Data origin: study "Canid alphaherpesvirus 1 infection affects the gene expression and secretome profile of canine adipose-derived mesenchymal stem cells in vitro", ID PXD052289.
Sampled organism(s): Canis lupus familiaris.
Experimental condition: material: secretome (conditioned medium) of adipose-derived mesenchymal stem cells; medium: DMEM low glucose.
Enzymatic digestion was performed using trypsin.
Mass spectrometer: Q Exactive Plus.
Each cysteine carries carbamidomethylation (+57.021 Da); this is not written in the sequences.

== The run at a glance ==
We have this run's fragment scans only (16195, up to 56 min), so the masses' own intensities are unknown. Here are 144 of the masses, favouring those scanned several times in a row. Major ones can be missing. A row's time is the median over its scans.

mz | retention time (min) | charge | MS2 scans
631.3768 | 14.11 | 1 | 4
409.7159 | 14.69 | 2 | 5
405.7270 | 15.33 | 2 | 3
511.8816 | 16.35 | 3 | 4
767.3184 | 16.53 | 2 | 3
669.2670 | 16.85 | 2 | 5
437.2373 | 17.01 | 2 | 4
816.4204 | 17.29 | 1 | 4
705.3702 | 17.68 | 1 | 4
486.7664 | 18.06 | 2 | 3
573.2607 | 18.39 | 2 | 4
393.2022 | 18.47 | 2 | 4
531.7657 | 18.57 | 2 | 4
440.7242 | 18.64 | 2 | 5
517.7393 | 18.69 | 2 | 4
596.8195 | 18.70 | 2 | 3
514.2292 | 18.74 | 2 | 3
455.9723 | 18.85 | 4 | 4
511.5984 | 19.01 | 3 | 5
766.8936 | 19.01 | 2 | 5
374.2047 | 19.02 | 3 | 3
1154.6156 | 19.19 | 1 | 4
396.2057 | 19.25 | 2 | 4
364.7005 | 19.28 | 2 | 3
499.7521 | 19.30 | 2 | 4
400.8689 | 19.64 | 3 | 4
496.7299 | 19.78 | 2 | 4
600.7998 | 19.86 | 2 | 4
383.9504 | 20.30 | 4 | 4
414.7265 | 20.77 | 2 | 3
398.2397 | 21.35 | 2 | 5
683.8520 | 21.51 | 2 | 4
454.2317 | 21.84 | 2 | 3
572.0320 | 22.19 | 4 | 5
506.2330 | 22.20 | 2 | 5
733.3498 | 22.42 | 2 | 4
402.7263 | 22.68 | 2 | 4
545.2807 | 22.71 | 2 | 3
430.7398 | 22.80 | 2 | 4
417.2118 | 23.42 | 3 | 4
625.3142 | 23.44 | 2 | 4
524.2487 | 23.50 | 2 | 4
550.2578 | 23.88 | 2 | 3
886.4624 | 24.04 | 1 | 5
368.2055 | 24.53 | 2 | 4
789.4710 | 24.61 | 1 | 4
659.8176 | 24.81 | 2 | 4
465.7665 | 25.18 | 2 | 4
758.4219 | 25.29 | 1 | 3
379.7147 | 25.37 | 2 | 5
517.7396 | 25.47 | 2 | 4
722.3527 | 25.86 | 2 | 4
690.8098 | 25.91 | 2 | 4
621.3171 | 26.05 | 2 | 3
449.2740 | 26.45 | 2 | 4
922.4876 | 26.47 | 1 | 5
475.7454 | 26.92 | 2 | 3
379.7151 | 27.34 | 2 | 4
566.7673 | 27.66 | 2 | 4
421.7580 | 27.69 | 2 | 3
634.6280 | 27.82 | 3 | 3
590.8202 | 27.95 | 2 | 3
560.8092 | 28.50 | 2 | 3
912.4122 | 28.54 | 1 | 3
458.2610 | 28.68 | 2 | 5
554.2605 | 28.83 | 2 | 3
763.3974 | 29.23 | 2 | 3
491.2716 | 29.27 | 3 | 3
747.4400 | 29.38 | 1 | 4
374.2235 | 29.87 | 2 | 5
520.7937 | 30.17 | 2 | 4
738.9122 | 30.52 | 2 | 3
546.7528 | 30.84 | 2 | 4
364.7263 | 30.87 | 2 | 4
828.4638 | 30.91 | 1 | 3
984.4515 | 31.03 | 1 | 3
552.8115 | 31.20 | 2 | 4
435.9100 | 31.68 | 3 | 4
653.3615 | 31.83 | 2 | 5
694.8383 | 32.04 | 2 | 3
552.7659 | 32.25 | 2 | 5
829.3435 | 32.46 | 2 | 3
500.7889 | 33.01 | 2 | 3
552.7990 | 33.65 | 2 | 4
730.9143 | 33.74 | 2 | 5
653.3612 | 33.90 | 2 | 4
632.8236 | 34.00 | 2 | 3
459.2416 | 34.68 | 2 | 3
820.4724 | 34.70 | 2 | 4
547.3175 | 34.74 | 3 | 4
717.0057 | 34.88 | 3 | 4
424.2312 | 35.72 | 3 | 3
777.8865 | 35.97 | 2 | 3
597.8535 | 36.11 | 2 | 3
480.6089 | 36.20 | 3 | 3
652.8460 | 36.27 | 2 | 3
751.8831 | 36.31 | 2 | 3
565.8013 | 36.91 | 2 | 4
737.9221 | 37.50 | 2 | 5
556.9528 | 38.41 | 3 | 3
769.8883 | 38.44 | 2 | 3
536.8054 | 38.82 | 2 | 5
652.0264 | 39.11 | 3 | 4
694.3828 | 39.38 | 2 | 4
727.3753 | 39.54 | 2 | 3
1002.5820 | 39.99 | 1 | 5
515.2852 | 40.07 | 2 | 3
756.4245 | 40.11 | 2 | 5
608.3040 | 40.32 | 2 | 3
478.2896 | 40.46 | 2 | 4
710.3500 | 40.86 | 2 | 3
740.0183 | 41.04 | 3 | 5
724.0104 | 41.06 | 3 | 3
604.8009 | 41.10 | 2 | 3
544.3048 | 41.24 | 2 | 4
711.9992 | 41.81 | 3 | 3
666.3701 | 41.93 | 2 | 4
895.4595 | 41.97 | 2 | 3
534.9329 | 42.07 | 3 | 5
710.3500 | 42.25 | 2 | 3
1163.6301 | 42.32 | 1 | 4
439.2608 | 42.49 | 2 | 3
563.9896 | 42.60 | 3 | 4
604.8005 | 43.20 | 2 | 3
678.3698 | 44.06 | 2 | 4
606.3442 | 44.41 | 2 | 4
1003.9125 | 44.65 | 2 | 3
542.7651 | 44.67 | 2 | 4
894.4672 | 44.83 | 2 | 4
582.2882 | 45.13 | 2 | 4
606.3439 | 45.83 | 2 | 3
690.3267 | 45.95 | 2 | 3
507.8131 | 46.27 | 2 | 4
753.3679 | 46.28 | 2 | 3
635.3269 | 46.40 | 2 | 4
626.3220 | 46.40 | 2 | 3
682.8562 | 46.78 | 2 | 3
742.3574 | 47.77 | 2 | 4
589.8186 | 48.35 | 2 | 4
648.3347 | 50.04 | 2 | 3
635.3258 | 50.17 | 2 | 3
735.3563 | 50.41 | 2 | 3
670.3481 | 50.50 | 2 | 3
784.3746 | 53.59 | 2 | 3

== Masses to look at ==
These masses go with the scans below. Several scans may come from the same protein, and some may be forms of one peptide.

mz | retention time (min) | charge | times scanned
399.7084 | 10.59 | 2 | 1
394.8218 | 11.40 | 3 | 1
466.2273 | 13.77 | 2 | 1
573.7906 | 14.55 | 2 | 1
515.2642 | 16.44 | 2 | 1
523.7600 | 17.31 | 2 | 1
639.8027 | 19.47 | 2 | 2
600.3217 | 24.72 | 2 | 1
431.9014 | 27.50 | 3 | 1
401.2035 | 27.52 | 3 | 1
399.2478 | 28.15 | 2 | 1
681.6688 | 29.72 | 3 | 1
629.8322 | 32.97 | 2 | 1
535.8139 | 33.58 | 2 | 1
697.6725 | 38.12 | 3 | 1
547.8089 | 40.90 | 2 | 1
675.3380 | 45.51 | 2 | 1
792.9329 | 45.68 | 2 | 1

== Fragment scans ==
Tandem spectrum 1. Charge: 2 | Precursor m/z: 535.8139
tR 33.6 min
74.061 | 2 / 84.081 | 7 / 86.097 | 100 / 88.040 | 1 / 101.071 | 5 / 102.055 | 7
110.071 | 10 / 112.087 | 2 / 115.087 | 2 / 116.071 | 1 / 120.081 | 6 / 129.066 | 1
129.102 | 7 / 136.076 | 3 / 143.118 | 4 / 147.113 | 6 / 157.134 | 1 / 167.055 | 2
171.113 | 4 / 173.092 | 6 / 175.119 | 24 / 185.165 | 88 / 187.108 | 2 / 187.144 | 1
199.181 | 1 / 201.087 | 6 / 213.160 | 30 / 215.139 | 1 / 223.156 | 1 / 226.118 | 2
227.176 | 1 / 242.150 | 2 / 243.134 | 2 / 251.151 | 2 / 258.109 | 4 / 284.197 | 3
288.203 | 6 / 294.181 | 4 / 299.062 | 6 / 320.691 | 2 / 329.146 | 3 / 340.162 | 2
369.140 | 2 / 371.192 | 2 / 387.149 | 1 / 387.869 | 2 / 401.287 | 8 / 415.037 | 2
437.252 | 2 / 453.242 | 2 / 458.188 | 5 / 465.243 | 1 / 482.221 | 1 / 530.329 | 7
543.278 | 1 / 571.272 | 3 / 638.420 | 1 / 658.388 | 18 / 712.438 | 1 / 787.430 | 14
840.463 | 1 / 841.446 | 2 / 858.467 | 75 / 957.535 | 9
Marked peaks: 175.119 [y1+] | 288.203 [y2+] | 401.287 [y3+] | 530.329 [y4+] | 658.388 [y5+] | 787.430 [y6+] | 858.467 [y7+] | 957.535 [y8+] | 213.160 [b2+] | 284.197 [b3+] | 320.691 [y5-H2O++] | 840.463 [y7-H2O+] | 841.446 [y7-NH3+] | 185.165 [a2+] | 143.118 [internal VA-CO] | 171.113 [internal VA] | 173.092 [internal AE-CO] | 199.181 [internal LI-CO] | 201.087 [internal AE] | 215.139 [internal EL-CO] | 227.176 [internal LI] | 243.134 [internal EL] | 258.109 [internal EQ] | 329.146 [internal AEQ] | 369.140 [internal EQE-H2O] | 371.192 [internal QEL] | 387.149 [internal EQE] | 458.188 [internal AEQE] | 86.097 [Imm-L/I] | 101.071 [Imm-Q] | 102.055 [Imm-E] | 112.087 [Imm-R-NH3]
Ranked matches:
* LVAEQELIR (high)

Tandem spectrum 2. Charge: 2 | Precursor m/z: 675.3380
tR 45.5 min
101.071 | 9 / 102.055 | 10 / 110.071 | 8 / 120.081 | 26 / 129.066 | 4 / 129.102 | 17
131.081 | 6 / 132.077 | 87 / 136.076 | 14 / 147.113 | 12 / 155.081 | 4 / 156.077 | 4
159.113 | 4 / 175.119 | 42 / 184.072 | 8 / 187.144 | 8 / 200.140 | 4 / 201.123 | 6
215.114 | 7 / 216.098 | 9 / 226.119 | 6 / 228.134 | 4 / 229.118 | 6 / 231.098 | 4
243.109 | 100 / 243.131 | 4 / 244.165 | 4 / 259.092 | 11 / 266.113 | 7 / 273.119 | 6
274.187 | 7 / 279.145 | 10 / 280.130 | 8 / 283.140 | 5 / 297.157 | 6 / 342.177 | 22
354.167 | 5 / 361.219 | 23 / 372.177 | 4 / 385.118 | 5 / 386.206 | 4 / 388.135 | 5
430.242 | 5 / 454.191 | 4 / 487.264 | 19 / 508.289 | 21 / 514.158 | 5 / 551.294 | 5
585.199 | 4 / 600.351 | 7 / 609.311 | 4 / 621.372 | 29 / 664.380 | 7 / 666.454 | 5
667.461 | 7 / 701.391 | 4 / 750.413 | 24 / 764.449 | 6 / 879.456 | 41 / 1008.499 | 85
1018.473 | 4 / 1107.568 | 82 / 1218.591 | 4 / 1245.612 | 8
Marked peaks: 175.119 [y1+] | 274.187 [y2+] | 361.219 [y3+] | 508.289 [y4+] | 621.372 [y5+] | 750.413 [y6+] | 879.456 [y7+] | 1008.499 [y8+] | 1107.568 [y9+] | 243.109 [b2+] | 342.177 [b3+] | 1218.591 [y10-NH3+] | 609.311 [y10-H2O++] | 454.191 [b4-NH3+] | 215.114 [a2+] | 200.140 [internal QV-CO] | 201.123 [internal VE-CO] | 228.134 [internal QV] | 229.118 [internal VE] | 231.098 [internal EE-CO] | 259.092 [internal EE] | 354.167 [internal EEL-H2O] | 372.177 [internal EEL] | 388.135 [internal EEE] | 101.071 [Imm-Q] | 102.055 [Imm-E] | 120.081 [Imm-F]
Ranked matches:
* NQVEEELFSVR (high)

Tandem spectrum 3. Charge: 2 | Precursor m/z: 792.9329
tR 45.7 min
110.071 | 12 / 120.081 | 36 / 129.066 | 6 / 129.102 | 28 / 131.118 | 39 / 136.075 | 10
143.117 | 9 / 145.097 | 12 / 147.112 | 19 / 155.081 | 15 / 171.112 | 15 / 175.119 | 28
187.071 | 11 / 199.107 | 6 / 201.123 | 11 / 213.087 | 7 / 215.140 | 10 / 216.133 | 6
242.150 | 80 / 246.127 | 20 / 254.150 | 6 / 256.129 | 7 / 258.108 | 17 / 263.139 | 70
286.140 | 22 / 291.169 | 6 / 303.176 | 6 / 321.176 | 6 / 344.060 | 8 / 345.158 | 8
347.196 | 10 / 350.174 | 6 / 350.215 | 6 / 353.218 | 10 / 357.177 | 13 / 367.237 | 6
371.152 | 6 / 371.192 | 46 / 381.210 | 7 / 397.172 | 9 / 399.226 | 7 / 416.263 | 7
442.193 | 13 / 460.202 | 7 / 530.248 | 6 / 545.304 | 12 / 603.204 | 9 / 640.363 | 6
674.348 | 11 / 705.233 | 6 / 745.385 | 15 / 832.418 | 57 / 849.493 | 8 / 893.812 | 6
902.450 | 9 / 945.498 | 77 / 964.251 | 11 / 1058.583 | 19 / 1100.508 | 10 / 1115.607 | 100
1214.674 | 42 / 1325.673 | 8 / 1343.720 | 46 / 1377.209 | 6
Marked peaks: 175.119 [y1+] | 303.176 [y2+] | 416.263 [y3+] | 545.304 [y4+] | 674.348 [y5+] | 745.385 [y6+] | 832.418 [y7+] | 945.498 [y8+] | 1058.583 [y9+] | 1115.607 [y10+] | 1214.674 [y11+] | 1343.720 [y12+] | 242.150 [b2+] | 371.192 [b3+] | 640.363 [b6+] | 143.117 [internal GI-CO] | 171.112 [internal GI] | 201.123 [internal LS] | 258.108 [internal QE] | 286.140 [internal EVG] | 357.177 [internal QEV] | 399.226 [internal EVGI]
Ranked matches:
* LQEVGILSAEELQR (high)

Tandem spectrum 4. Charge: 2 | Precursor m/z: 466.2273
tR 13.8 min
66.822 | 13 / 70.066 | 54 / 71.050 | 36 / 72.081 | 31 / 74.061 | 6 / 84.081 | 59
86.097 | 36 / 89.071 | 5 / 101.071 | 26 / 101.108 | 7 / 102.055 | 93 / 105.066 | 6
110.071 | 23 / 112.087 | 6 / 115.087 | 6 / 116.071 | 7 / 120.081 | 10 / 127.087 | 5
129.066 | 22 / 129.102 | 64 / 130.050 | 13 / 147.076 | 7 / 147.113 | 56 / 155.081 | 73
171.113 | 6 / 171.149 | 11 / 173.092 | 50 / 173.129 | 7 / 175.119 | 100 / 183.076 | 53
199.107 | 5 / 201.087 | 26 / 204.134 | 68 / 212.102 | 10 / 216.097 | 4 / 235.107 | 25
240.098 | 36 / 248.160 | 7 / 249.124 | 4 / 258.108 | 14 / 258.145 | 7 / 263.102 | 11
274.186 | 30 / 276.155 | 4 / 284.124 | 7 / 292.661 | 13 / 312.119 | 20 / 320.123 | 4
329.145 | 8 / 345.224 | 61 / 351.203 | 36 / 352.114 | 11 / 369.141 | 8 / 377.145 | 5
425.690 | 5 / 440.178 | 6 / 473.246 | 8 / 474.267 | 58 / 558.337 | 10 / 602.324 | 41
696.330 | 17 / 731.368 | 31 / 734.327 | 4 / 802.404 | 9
Marked peaks: 175.119 [y1+] | 274.186 [y2+] | 345.224 [y3+] | 474.267 [y4+] | 602.324 [y5+] | 731.368 [y6+] | 802.404 [y7+] | 201.087 [b2+] | 292.661 [y5-H2O++] | 183.076 [b2-H2O+] | 312.119 [b3-H2O+] | 440.178 [b4-H2O+] | 102.055 [a1+] | 173.092 [a2+] | 171.113 [internal AV] | 240.098 [internal EQ-H2O] | 258.108 [internal EQ] | 329.145 [internal AEQ] | 72.081 [Imm-V] | 101.071 [Imm-Q] | 112.087 [Imm-R-NH3]
Ranked matches:
* EAEQEAVR (high)

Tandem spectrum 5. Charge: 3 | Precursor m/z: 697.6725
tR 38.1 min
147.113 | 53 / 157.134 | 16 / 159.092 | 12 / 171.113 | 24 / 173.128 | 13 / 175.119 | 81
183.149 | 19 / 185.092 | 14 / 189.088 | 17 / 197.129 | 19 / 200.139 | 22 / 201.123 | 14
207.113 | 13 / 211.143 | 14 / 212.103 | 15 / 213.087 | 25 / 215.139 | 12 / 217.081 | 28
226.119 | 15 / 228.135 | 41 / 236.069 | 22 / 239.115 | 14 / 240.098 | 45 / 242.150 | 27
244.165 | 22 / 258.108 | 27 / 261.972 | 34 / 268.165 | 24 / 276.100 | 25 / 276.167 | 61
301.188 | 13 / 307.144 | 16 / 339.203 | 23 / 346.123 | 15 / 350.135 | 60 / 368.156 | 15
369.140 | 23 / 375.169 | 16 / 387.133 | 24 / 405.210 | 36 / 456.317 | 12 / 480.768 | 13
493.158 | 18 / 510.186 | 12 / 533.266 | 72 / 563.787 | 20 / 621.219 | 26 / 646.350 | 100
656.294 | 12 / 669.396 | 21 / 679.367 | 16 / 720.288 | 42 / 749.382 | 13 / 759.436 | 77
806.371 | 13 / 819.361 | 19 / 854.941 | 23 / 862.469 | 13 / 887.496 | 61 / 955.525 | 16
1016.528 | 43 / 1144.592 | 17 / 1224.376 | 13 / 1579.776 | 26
Marked peaks: 175.119 [y1+] | 276.167 [y2+] | 405.210 [y3+] | 533.266 [y4+] | 646.350 [y5+] | 759.436 [y6+] | 887.496 [y7+] | 1016.528 [y8+] | 1144.592 [y9+] | 217.081 [b2+] | 346.123 [b3+] | 493.158 [b4+] | 621.219 [b5+] | 720.288 [b6+] | 819.361 [b7+] | 563.787 [y9-H2O++] | 189.088 [a2+] | 200.139 [internal QV-CO] | 228.135 [internal QV] | 240.098 [internal QE-H2O] | 242.150 [internal QL] | 258.108 [internal QE] | 276.100 [internal M[+15.9949]Q] | 375.169 [internal M[+15.9949]QV]
Ranked matches:
* SEEM[+15.9949]QVVQQEQLLQETR (high)

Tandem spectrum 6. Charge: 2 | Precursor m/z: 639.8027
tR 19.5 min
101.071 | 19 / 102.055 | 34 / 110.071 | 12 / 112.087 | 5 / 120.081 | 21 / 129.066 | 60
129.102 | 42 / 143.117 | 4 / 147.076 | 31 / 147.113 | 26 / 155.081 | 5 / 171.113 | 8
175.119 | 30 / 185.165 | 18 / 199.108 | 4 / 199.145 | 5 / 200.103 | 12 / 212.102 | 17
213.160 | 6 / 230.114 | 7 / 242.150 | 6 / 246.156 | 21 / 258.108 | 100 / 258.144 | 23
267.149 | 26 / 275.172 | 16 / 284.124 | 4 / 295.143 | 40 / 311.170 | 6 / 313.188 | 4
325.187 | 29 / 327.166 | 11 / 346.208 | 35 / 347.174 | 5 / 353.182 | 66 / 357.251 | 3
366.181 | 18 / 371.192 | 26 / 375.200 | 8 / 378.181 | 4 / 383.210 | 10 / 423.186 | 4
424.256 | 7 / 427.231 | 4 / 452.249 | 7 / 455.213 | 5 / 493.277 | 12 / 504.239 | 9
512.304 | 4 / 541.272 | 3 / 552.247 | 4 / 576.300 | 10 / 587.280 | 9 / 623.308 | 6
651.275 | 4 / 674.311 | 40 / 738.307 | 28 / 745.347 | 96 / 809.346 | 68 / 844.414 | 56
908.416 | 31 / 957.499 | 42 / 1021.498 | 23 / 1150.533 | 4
Marked peaks: 175.119 [y1+] | 246.156 [y2+] | 375.200 [y3+] | 504.239 [y4+] | 651.275 [y5+] | 738.307 [y6+] | 809.346 [y7+] | 908.416 [y8+] | 1021.498 [y9+] | 258.108 [b2+] | 371.192 [b3+] | 587.280 [y5-CH4SO+] | 674.311 [y6-CH4SO+] | 745.347 [y7-CH4SO+] | 844.414 [y8-CH4SO+] | 957.499 [y9-CH4SO+] | 353.182 [b3-H2O+] | 452.249 [b4-H2O+] | 102.055 [a1+] | 230.114 [a2+] | 258.144 [internal VAS] | 101.071 [Imm-Q] | 112.087 [Imm-R-NH3]
Ranked matches:
* EQLVASM[+15.9949]EEAR (high)

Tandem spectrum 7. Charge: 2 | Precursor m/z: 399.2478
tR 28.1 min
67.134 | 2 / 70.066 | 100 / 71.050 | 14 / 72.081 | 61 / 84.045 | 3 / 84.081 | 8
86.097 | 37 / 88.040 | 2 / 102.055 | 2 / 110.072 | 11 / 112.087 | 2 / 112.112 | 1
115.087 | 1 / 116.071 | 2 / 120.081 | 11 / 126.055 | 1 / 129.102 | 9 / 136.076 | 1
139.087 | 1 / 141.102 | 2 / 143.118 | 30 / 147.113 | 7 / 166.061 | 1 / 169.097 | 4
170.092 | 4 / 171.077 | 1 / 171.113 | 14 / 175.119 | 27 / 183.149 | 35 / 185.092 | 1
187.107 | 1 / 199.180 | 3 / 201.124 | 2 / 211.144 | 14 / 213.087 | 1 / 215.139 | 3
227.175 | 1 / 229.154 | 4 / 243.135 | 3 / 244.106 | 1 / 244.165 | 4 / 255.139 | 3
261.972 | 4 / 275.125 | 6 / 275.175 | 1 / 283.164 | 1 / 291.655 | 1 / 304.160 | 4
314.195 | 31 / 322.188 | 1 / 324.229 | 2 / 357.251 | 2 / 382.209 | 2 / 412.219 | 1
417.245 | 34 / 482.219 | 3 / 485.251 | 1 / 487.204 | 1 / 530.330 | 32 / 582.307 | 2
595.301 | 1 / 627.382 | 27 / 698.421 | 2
Marked peaks: 175.119 [y1+] | 304.160 [y2+] | 417.245 [y3+] | 530.330 [y4+] | 627.382 [y5+] | 314.195 [y5++] | 698.421 [y6+] | 171.113 [b2+] | 143.118 [a2+] | 141.102 [internal AP-CO] | 169.097 [internal AP] | 183.149 [internal PL-CO] | 199.180 [internal LL-CO] | 211.144 [internal PL] | 215.139 [internal LE-CO] | 227.175 [internal LL] | 243.135 [internal LE] | 324.229 [internal PLL] | 70.066 [Imm-P] | 72.081 [Imm-V] | 84.045 [Imm-E-H2O] | 86.097 [Imm-L/I] | 102.055 [Imm-E] | 112.087 [Imm-R-NH3]
Ranked matches:
* VAPLLER (high)

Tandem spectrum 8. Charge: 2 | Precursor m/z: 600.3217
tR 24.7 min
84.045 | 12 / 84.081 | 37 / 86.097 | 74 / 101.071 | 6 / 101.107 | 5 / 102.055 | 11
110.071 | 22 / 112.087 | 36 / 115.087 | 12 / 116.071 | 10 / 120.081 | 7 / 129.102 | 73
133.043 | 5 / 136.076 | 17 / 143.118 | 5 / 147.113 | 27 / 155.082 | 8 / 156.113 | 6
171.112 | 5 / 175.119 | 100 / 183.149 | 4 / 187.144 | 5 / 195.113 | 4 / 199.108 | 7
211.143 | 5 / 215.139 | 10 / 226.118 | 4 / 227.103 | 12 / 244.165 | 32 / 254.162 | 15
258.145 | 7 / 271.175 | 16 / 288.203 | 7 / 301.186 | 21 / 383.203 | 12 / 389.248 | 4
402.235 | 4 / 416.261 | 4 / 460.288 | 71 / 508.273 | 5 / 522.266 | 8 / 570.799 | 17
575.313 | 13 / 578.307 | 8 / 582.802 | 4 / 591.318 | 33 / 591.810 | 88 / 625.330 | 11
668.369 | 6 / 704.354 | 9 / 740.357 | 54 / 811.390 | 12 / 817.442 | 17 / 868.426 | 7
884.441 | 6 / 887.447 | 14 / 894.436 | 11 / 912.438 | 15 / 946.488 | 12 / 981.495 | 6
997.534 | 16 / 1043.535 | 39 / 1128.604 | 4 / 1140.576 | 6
Marked peaks: 175.119 [y1+] | 288.203 [y2+] | 389.248 [y3+] | 460.288 [y4+] | 575.313 [y5+] | 704.354 [y6+] | 817.442 [y7+] | 946.488 [y8+] | 1043.535 [y9+] | 522.266 [y9++] | 254.162 [b2+] | 383.203 [b3+] | 625.330 [b5+] | 740.357 [b6+] | 811.390 [b7+] | 912.438 [b8+] | 271.175 [y2-NH3+] | 894.436 [b8-H2O+] | 884.441 [a8+] | 591.318 [p-H2O++] | 591.810 [p-NH3++] | 187.144 [internal TL-CO] | 199.108 [internal PE-CO] | 215.139 [internal TL] | 227.103 [internal PE] | 84.045 [Imm-E-H2O] | 86.097 [Imm-L/I] | 102.055 [Imm-E] | 112.087 [Imm-R-NH3]
Ranked matches:
* RPELEDATLR (high)

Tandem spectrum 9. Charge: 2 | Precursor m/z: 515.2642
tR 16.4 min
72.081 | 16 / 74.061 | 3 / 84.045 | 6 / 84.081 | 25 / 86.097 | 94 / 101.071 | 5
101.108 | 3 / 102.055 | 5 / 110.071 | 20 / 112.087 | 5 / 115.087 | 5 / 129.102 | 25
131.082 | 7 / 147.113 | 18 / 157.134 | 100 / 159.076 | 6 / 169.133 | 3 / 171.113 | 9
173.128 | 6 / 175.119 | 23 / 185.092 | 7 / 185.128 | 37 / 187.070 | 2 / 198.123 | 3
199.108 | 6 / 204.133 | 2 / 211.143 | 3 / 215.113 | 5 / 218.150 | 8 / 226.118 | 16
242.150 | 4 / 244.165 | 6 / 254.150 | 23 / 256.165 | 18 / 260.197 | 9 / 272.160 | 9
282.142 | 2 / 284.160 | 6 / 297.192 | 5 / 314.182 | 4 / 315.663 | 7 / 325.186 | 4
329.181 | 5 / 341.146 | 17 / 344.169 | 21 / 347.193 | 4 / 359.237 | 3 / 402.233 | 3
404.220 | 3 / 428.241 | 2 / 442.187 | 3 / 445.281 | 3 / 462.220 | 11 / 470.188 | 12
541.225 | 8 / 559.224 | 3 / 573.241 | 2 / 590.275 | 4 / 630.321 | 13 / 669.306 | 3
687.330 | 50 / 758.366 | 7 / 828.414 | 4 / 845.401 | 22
Marked peaks: 147.113 [y1+] | 218.150 [y2+] | 347.193 [y3+] | 462.220 [y4+] | 590.275 [y5+] | 687.330 [y6+] | 344.169 [y6++] | 758.366 [y7+] | 845.401 [y8+] | 185.128 [b2+] | 272.160 [b3+] | 129.102 [y1-H2O+] | 329.181 [y3-H2O+] | 254.150 [b3-H2O+] | 325.186 [b4-H2O+] | 157.134 [a2+] | 244.165 [a3+] | 131.082 [internal SA-CO] | 159.076 [internal SA] | 198.123 [internal PQ-CO] | 226.118 [internal PQ] | 341.146 [internal PQD] | 470.188 [internal PQDE] | 541.225 [internal PQDEA] | 84.045 [Imm-E-H2O] | 84.081 [Imm-K-NH3] | 86.097 [Imm-L/I] | 101.071 [Imm-Q] | 101.108 [Imm-K] | 102.055 [Imm-E]
Ranked matches:
* ALSAPQDEAK (high)

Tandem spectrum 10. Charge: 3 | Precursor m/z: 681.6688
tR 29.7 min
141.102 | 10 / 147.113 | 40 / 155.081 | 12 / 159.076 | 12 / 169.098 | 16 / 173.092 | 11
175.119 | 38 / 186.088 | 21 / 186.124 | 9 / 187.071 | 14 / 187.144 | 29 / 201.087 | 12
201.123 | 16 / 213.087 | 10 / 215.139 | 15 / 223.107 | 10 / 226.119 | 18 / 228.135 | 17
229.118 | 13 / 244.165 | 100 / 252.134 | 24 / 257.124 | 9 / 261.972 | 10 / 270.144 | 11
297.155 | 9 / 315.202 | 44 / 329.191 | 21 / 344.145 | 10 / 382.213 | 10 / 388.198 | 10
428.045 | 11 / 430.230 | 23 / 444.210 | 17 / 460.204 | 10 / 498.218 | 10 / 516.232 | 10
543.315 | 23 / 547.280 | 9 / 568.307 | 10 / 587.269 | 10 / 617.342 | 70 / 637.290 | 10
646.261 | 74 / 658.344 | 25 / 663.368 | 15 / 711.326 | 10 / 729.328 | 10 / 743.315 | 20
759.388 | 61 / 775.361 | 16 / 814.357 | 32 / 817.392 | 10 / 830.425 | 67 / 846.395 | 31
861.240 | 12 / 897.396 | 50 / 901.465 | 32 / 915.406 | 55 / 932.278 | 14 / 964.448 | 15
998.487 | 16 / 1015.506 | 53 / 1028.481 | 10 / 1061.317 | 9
Marked peaks: 147.113 [y1+] | 244.165 [y2+] | 315.202 [y3+] | 430.230 [y4+] | 543.315 [y5+] | 658.344 [y6+] | 759.388 [y7+] | 830.425 [y8+] | 901.465 [y9+] | 1015.506 [y10+] | 187.071 [b2+] | 444.210 [b4+] | 646.261 [b6+] | 743.315 [b7+] | 814.357 [b8+] | 915.406 [b9+] | 1028.481 [b10+] | 998.487 [y10-NH3+] | 297.155 [b3-H2O+] | 897.396 [b9-H2O+] | 159.076 [a2+] | 141.102 [internal PA-CO] | 155.081 [internal AT-H2O] | 169.098 [internal PA] | 173.092 [internal AT] | 186.088 [internal NA] | 187.144 [internal TI-CO] | 201.123 [internal DL-CO] | 213.087 [internal DP] | 215.139 [internal TI] | 228.135 [internal IN] | 229.118 [internal DL] | 252.134 [internal PAT-H2O] | 257.124 [internal NAA] | 270.144 [internal PAT] | 344.145 [internal DLD] | 460.204 [internal DKES] | 568.307 [internal PATINA]
Ranked matches:
* ADKESDPATINAATDLDAPK (high)

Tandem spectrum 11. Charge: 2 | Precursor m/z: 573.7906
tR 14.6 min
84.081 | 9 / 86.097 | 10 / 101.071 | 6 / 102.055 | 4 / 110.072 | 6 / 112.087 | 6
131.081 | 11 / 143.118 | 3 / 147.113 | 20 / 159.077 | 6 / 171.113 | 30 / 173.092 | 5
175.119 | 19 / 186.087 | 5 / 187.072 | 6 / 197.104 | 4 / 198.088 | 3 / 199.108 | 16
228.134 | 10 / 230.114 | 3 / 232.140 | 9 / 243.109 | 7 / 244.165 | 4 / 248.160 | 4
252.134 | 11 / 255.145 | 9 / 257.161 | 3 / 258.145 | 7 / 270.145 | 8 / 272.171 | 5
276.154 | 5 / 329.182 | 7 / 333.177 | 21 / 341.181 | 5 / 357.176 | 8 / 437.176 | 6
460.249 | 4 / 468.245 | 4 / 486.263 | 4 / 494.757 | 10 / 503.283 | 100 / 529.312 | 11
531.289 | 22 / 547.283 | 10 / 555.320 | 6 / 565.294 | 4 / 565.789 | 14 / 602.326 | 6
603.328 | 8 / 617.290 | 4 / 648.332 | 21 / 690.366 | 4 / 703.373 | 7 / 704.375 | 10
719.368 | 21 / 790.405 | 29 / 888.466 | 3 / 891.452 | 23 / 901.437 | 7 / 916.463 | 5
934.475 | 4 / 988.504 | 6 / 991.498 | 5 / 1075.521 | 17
Marked peaks: 175.119 [y1+] | 272.171 [y2+] | 460.249 [y4+] | 547.283 [y5+] | 648.332 [y6+] | 719.368 [y7+] | 790.405 [y8+] | 891.452 [y9+] | 988.504 [y10+] | 494.757 [y10++] | 159.077 [b2+] | 357.176 [b4+] | 255.145 [y2-NH3+] | 131.081 [a2+] | 228.134 [a3+] | 329.182 [a4+] | 252.134 [internal APT-H2O] | 270.145 [internal APT] | 341.181 [internal APTA] | 112.087 [Imm-R-NH3]
Ranked matches:
* SAPTAATSTSPR (high)

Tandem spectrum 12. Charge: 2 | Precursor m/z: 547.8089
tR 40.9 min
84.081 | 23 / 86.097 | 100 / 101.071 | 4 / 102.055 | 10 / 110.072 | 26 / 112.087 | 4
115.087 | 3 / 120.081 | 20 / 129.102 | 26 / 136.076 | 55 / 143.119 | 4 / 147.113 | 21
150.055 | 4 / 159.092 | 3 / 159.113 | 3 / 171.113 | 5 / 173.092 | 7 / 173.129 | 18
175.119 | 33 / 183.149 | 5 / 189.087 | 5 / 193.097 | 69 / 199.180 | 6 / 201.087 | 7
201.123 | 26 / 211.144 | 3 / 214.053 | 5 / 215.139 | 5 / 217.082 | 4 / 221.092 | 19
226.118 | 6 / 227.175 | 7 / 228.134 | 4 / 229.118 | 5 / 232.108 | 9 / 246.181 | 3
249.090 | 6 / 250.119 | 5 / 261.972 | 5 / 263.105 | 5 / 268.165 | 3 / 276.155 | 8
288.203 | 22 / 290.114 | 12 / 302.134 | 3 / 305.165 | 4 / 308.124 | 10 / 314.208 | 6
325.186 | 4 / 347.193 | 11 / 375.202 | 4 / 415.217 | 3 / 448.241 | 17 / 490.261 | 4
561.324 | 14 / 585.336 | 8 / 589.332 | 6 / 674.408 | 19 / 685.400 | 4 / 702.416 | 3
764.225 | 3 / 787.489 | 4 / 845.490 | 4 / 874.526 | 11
Marked peaks: 147.113 [y1+] | 276.155 [y2+] | 347.193 [y3+] | 448.241 [y4+] | 561.324 [y5+] | 674.408 [y6+] | 787.489 [y7+] | 874.526 [y8+] | 221.092 [b2+] | 308.124 [b3+] | 129.102 [y1-H2O+] | 290.114 [b3-H2O+] | 193.097 [a2+] | 173.092 [internal TA] | 173.129 [internal SI-CO] | 199.180 [internal IL-CO] | 201.087 [internal AE] | 201.123 [internal SI] | 215.139 [internal LT] | 227.175 [internal IL] | 302.134 [internal TAE] | 314.208 [internal SIL] | 415.217 [internal LTAE] | 84.081 [Imm-K-NH3] | 86.097 [Imm-L/I] | 102.055 [Imm-E] | 136.076 [Imm-Y]
Ranked matches:
* GYSILLTAEK (high)

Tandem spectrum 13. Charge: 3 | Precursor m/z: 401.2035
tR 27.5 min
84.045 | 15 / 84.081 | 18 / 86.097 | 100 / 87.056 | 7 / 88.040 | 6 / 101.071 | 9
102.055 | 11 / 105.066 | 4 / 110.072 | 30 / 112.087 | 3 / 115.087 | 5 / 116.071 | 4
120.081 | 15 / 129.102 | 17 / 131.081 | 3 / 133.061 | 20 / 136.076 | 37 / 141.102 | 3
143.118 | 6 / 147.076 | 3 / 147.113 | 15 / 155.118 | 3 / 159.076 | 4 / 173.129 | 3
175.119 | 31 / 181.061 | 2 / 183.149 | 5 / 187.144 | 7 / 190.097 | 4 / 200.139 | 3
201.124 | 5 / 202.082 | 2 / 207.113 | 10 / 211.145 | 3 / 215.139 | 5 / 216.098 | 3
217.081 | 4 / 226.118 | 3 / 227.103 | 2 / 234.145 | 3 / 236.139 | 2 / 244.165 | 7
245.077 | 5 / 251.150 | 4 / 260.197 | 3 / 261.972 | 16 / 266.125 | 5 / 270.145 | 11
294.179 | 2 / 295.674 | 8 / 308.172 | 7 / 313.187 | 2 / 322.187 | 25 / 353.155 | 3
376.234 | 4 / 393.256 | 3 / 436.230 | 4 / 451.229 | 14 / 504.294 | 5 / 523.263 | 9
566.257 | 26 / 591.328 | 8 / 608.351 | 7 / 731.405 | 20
Marked peaks: 175.119 [y1+] | 322.187 [y2+] | 451.229 [y3+] | 226.118 [y3++] | 566.257 [y4+] | 308.172 [b3+] | 436.230 [b4+] | 523.263 [b5+] | 143.118 [a2+] | 173.129 [internal SI-CO] | 201.124 [internal SI] | 216.098 [internal QS] | 217.081 [internal DE-CO] | 245.077 [internal DE] | 251.150 [internal LH] | 266.125 [internal HQ] | 353.155 [internal HQS] | 84.045 [Imm-E-H2O] | 86.097 [Imm-L/I] | 88.040 [Imm-D] | 101.071 [Imm-Q] | 102.055 [Imm-E] | 110.072 [Imm-H] | 112.087 [Imm-R-NH3] | 120.081 [Imm-F]
Ranked matches:
* GLHQSIDEFR (high)

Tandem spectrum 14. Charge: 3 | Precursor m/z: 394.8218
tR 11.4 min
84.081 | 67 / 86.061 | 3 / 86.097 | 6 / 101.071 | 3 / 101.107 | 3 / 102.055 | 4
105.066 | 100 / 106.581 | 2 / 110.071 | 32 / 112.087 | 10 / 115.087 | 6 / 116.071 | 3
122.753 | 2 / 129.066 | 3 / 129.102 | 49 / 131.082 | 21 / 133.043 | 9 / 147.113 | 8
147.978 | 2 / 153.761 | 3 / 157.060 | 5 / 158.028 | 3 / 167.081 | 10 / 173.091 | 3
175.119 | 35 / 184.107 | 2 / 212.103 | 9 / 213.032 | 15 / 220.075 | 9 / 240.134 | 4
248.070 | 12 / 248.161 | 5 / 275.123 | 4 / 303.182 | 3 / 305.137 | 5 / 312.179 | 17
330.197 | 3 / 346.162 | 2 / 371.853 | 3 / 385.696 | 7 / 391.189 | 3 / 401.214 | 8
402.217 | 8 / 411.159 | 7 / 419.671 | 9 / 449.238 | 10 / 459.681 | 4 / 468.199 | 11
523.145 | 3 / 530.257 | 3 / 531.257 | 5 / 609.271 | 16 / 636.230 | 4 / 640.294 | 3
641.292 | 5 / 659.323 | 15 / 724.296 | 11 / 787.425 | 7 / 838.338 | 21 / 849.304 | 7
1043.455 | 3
Marked peaks: 175.119 [y1+] | 312.179 [y2+] | 449.238 [y3+] | 609.271 [y4+] | 305.137 [y4++] | 724.296 [y5+] | 838.338 [y6+] | 419.671 [y6++] | 468.199 [y7++] | 248.070 [b2+] | 411.159 [y6-NH3++] | 459.681 [y7-NH3++] | 220.075 [a2+] | 110.071 [Imm-H] | 112.087 [Imm-R-NH3] | 133.043 [Imm-C(cam)]
Ranked matches:
* SCPNDCHHR (high)

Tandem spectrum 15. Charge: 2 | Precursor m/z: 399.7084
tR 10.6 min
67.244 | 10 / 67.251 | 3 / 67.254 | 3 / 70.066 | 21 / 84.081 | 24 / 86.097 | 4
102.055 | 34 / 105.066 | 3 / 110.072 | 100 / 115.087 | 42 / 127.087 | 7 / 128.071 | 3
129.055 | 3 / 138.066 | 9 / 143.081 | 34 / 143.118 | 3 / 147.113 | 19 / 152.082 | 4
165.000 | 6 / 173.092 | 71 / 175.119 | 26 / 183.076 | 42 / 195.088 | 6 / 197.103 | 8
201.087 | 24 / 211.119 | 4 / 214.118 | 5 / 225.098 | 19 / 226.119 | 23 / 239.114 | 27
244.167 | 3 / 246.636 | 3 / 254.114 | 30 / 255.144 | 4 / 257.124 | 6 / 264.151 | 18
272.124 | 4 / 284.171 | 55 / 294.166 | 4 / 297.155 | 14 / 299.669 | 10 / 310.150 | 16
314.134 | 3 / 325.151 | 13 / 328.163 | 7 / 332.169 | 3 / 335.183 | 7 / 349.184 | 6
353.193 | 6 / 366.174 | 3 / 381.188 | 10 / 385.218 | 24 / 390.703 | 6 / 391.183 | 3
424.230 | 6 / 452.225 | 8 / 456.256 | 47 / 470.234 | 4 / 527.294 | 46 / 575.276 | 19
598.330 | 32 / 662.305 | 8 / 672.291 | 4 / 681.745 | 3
Marked peaks: 147.113 [y1+] | 284.171 [y2+] | 385.218 [y3+] | 456.256 [y4+] | 527.294 [y5+] | 264.151 [y5++] | 598.330 [y6+] | 299.669 [y6++] | 201.087 [b2+] | 272.124 [b3+] | 255.144 [y5-H2O++] | 183.076 [b2-H2O+] | 254.114 [b3-H2O+] | 325.151 [b4-H2O+] | 102.055 [a1+] | 173.092 [a2+] | 390.703 [p-H2O++] | 115.087 [internal AA-CO] | 143.081 [internal AA] | 211.119 [internal TH-CO] | 214.118 [internal AAA] | 239.114 [internal TH] | 310.150 [internal ATH] | 381.188 [internal AATH] | 84.081 [Imm-K-NH3] | 110.072 [Imm-H]
Ranked matches:
* EAAAATHK (high)

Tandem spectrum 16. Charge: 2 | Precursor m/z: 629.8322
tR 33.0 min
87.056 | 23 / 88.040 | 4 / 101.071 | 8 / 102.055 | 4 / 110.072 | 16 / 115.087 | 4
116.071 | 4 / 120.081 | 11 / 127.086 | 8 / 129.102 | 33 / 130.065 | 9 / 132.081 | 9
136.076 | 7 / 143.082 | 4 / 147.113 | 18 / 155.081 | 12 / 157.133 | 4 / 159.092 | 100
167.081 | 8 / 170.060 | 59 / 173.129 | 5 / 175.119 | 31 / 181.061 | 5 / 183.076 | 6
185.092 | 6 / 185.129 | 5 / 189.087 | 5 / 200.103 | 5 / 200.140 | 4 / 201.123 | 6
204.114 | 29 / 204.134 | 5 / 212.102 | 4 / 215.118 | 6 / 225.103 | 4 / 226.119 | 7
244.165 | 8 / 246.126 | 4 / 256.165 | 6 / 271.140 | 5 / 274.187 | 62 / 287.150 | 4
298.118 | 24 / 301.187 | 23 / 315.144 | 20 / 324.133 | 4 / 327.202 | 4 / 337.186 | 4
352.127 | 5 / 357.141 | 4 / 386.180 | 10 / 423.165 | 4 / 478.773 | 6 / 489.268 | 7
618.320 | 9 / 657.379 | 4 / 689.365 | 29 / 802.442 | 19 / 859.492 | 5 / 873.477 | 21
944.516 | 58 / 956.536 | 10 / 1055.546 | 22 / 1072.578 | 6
Marked peaks: 175.119 [y1+] | 274.187 [y2+] | 618.320 [y5+] | 802.442 [y7+] | 873.477 [y8+] | 944.516 [y9+] | 1072.578 [y10+] | 315.144 [b2+] | 386.180 [b3+] | 1055.546 [y10-NH3+] | 298.118 [b2-NH3+] | 287.150 [a2+] | 115.087 [internal AA-CO] | 143.082 [internal AA] | 157.133 [internal AL-CO] | 185.129 [internal AL] | 200.103 [internal QA] | 256.165 [internal AAL] | 271.140 [internal QAA] | 327.202 [internal AALA] | 88.040 [Imm-D] | 101.071 [Imm-Q] | 159.092 [Imm-W]
Ranked matches:
* WQAALAQTDVR (high)

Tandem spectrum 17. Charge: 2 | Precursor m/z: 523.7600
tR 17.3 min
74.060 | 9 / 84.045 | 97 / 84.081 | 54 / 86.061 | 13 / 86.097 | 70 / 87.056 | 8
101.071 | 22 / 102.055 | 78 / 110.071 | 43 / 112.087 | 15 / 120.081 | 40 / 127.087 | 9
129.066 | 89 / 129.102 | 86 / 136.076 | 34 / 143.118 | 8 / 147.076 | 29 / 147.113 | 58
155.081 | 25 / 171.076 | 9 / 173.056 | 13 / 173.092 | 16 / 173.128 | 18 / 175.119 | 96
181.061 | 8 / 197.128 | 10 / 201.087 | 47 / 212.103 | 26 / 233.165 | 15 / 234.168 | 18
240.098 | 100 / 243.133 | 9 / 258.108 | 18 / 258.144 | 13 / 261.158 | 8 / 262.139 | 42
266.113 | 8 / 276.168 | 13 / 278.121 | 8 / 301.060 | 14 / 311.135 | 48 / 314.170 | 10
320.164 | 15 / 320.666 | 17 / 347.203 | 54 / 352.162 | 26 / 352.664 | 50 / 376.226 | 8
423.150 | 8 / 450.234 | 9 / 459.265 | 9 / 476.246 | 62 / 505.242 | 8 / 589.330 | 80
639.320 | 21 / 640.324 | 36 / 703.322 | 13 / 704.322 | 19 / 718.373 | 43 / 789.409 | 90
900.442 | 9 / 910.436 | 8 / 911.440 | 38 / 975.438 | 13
Marked peaks: 175.119 [y1+] | 276.168 [y2+] | 347.203 [y3+] | 476.246 [y4+] | 589.330 [y5+] | 718.373 [y6+] | 789.409 [y7+] | 258.108 [b2+] | 900.442 [y8-NH3+] | 450.234 [y8-H2O++] | 240.098 [b2-H2O+] | 311.135 [b3-H2O+] | 102.055 [a1+] | 314.170 [internal AEL] | 74.060 [Imm-T] | 84.045 [Imm-E-H2O] | 86.097 [Imm-L/I] | 101.071 [Imm-Q] | 112.087 [Imm-R-NH3]
Ranked matches:
* EQAELEATR (high)

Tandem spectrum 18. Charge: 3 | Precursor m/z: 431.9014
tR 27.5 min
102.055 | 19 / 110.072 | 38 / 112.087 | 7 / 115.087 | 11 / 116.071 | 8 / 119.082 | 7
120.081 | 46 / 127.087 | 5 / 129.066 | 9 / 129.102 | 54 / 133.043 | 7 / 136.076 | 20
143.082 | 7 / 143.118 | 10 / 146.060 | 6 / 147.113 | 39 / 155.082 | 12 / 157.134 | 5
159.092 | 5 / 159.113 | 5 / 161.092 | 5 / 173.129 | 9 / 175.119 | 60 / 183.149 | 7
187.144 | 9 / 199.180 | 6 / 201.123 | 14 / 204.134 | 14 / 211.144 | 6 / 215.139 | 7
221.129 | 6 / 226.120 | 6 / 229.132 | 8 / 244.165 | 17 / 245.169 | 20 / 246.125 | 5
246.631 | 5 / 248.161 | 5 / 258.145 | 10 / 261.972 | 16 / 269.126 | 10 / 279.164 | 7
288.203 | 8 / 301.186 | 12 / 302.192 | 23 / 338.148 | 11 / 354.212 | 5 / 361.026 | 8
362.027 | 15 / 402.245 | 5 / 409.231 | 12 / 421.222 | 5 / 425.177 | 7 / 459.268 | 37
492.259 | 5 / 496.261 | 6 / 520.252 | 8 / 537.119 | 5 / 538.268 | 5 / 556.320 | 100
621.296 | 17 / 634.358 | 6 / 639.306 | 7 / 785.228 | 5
Marked peaks: 175.119 [y1+] | 288.203 [y2+] | 402.245 [y3+] | 459.268 [y4+] | 556.320 [y5+] | 338.148 [b3+] | 425.177 [b4+] | 639.306 [b6+] | 520.252 [b5-H2O+] | 621.296 [b6-H2O+] | 102.055 [a1+] | 269.126 [internal PGN] | 110.072 [Imm-H] | 112.087 [Imm-R-NH3]
Ranked matches:
* EAHSLTVPGNLR (high)

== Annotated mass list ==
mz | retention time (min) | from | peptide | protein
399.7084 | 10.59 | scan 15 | EAAAATHK | PLEC
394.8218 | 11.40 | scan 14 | SCPNDCHHR | TNC
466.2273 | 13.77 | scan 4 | EAEQEAVR | PLEC
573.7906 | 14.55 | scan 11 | SAPTAATSTSPR | JPT2
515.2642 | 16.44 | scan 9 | ALSAPQDEAK | PLEC
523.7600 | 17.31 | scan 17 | EQAELEATR | PLEC
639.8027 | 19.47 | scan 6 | EQLVASM[+15.9949]EEAR | PLEC
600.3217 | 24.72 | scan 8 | RPELEDATLR | PLEC
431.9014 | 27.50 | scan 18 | EAHSLTVPGNLR | TNC
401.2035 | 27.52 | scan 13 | GLHQSIDEFR | PLEC
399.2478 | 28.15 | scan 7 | VAPLLER | PLEC
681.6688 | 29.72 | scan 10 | ADKESDPATINAATDLDAPK | TNC
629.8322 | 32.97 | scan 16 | WQAALAQTDVR | PLEC
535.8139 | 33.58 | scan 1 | LVAEQELIR | PLEC
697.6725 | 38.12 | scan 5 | SEEM[+15.9949]QVVQQEQLLQETR | PLEC
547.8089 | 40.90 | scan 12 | GYSILLTAEK | TNC
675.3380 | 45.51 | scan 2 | NQVEEELFSVR | PLEC
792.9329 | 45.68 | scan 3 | LQEVGILSAEELQR | PLEC

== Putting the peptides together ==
- Scans 1, 2, 3, 4, 5, 6, 7, 8, 9, 13, 15, 16 and 17: 13 peptides of Plectin (PLEC, A0A8P0N4L2). These scans cover residues 670-679, 716-725, 1337-1354, 1865-1873, 1898-1905, 2119-2127, 2297-2304, 2380-2390, 2629-2645, 2702-2712, 2814-2827 and 3326-3335 of its 4703 residues.
- Scans 10, 12, 14 and 18: 4 peptides of Tenascin (TNC, A0A8I3NFV4). These scans cover residues 376-384, 970-989, 1048-1057 and 1298-1309 of its 2384 residues.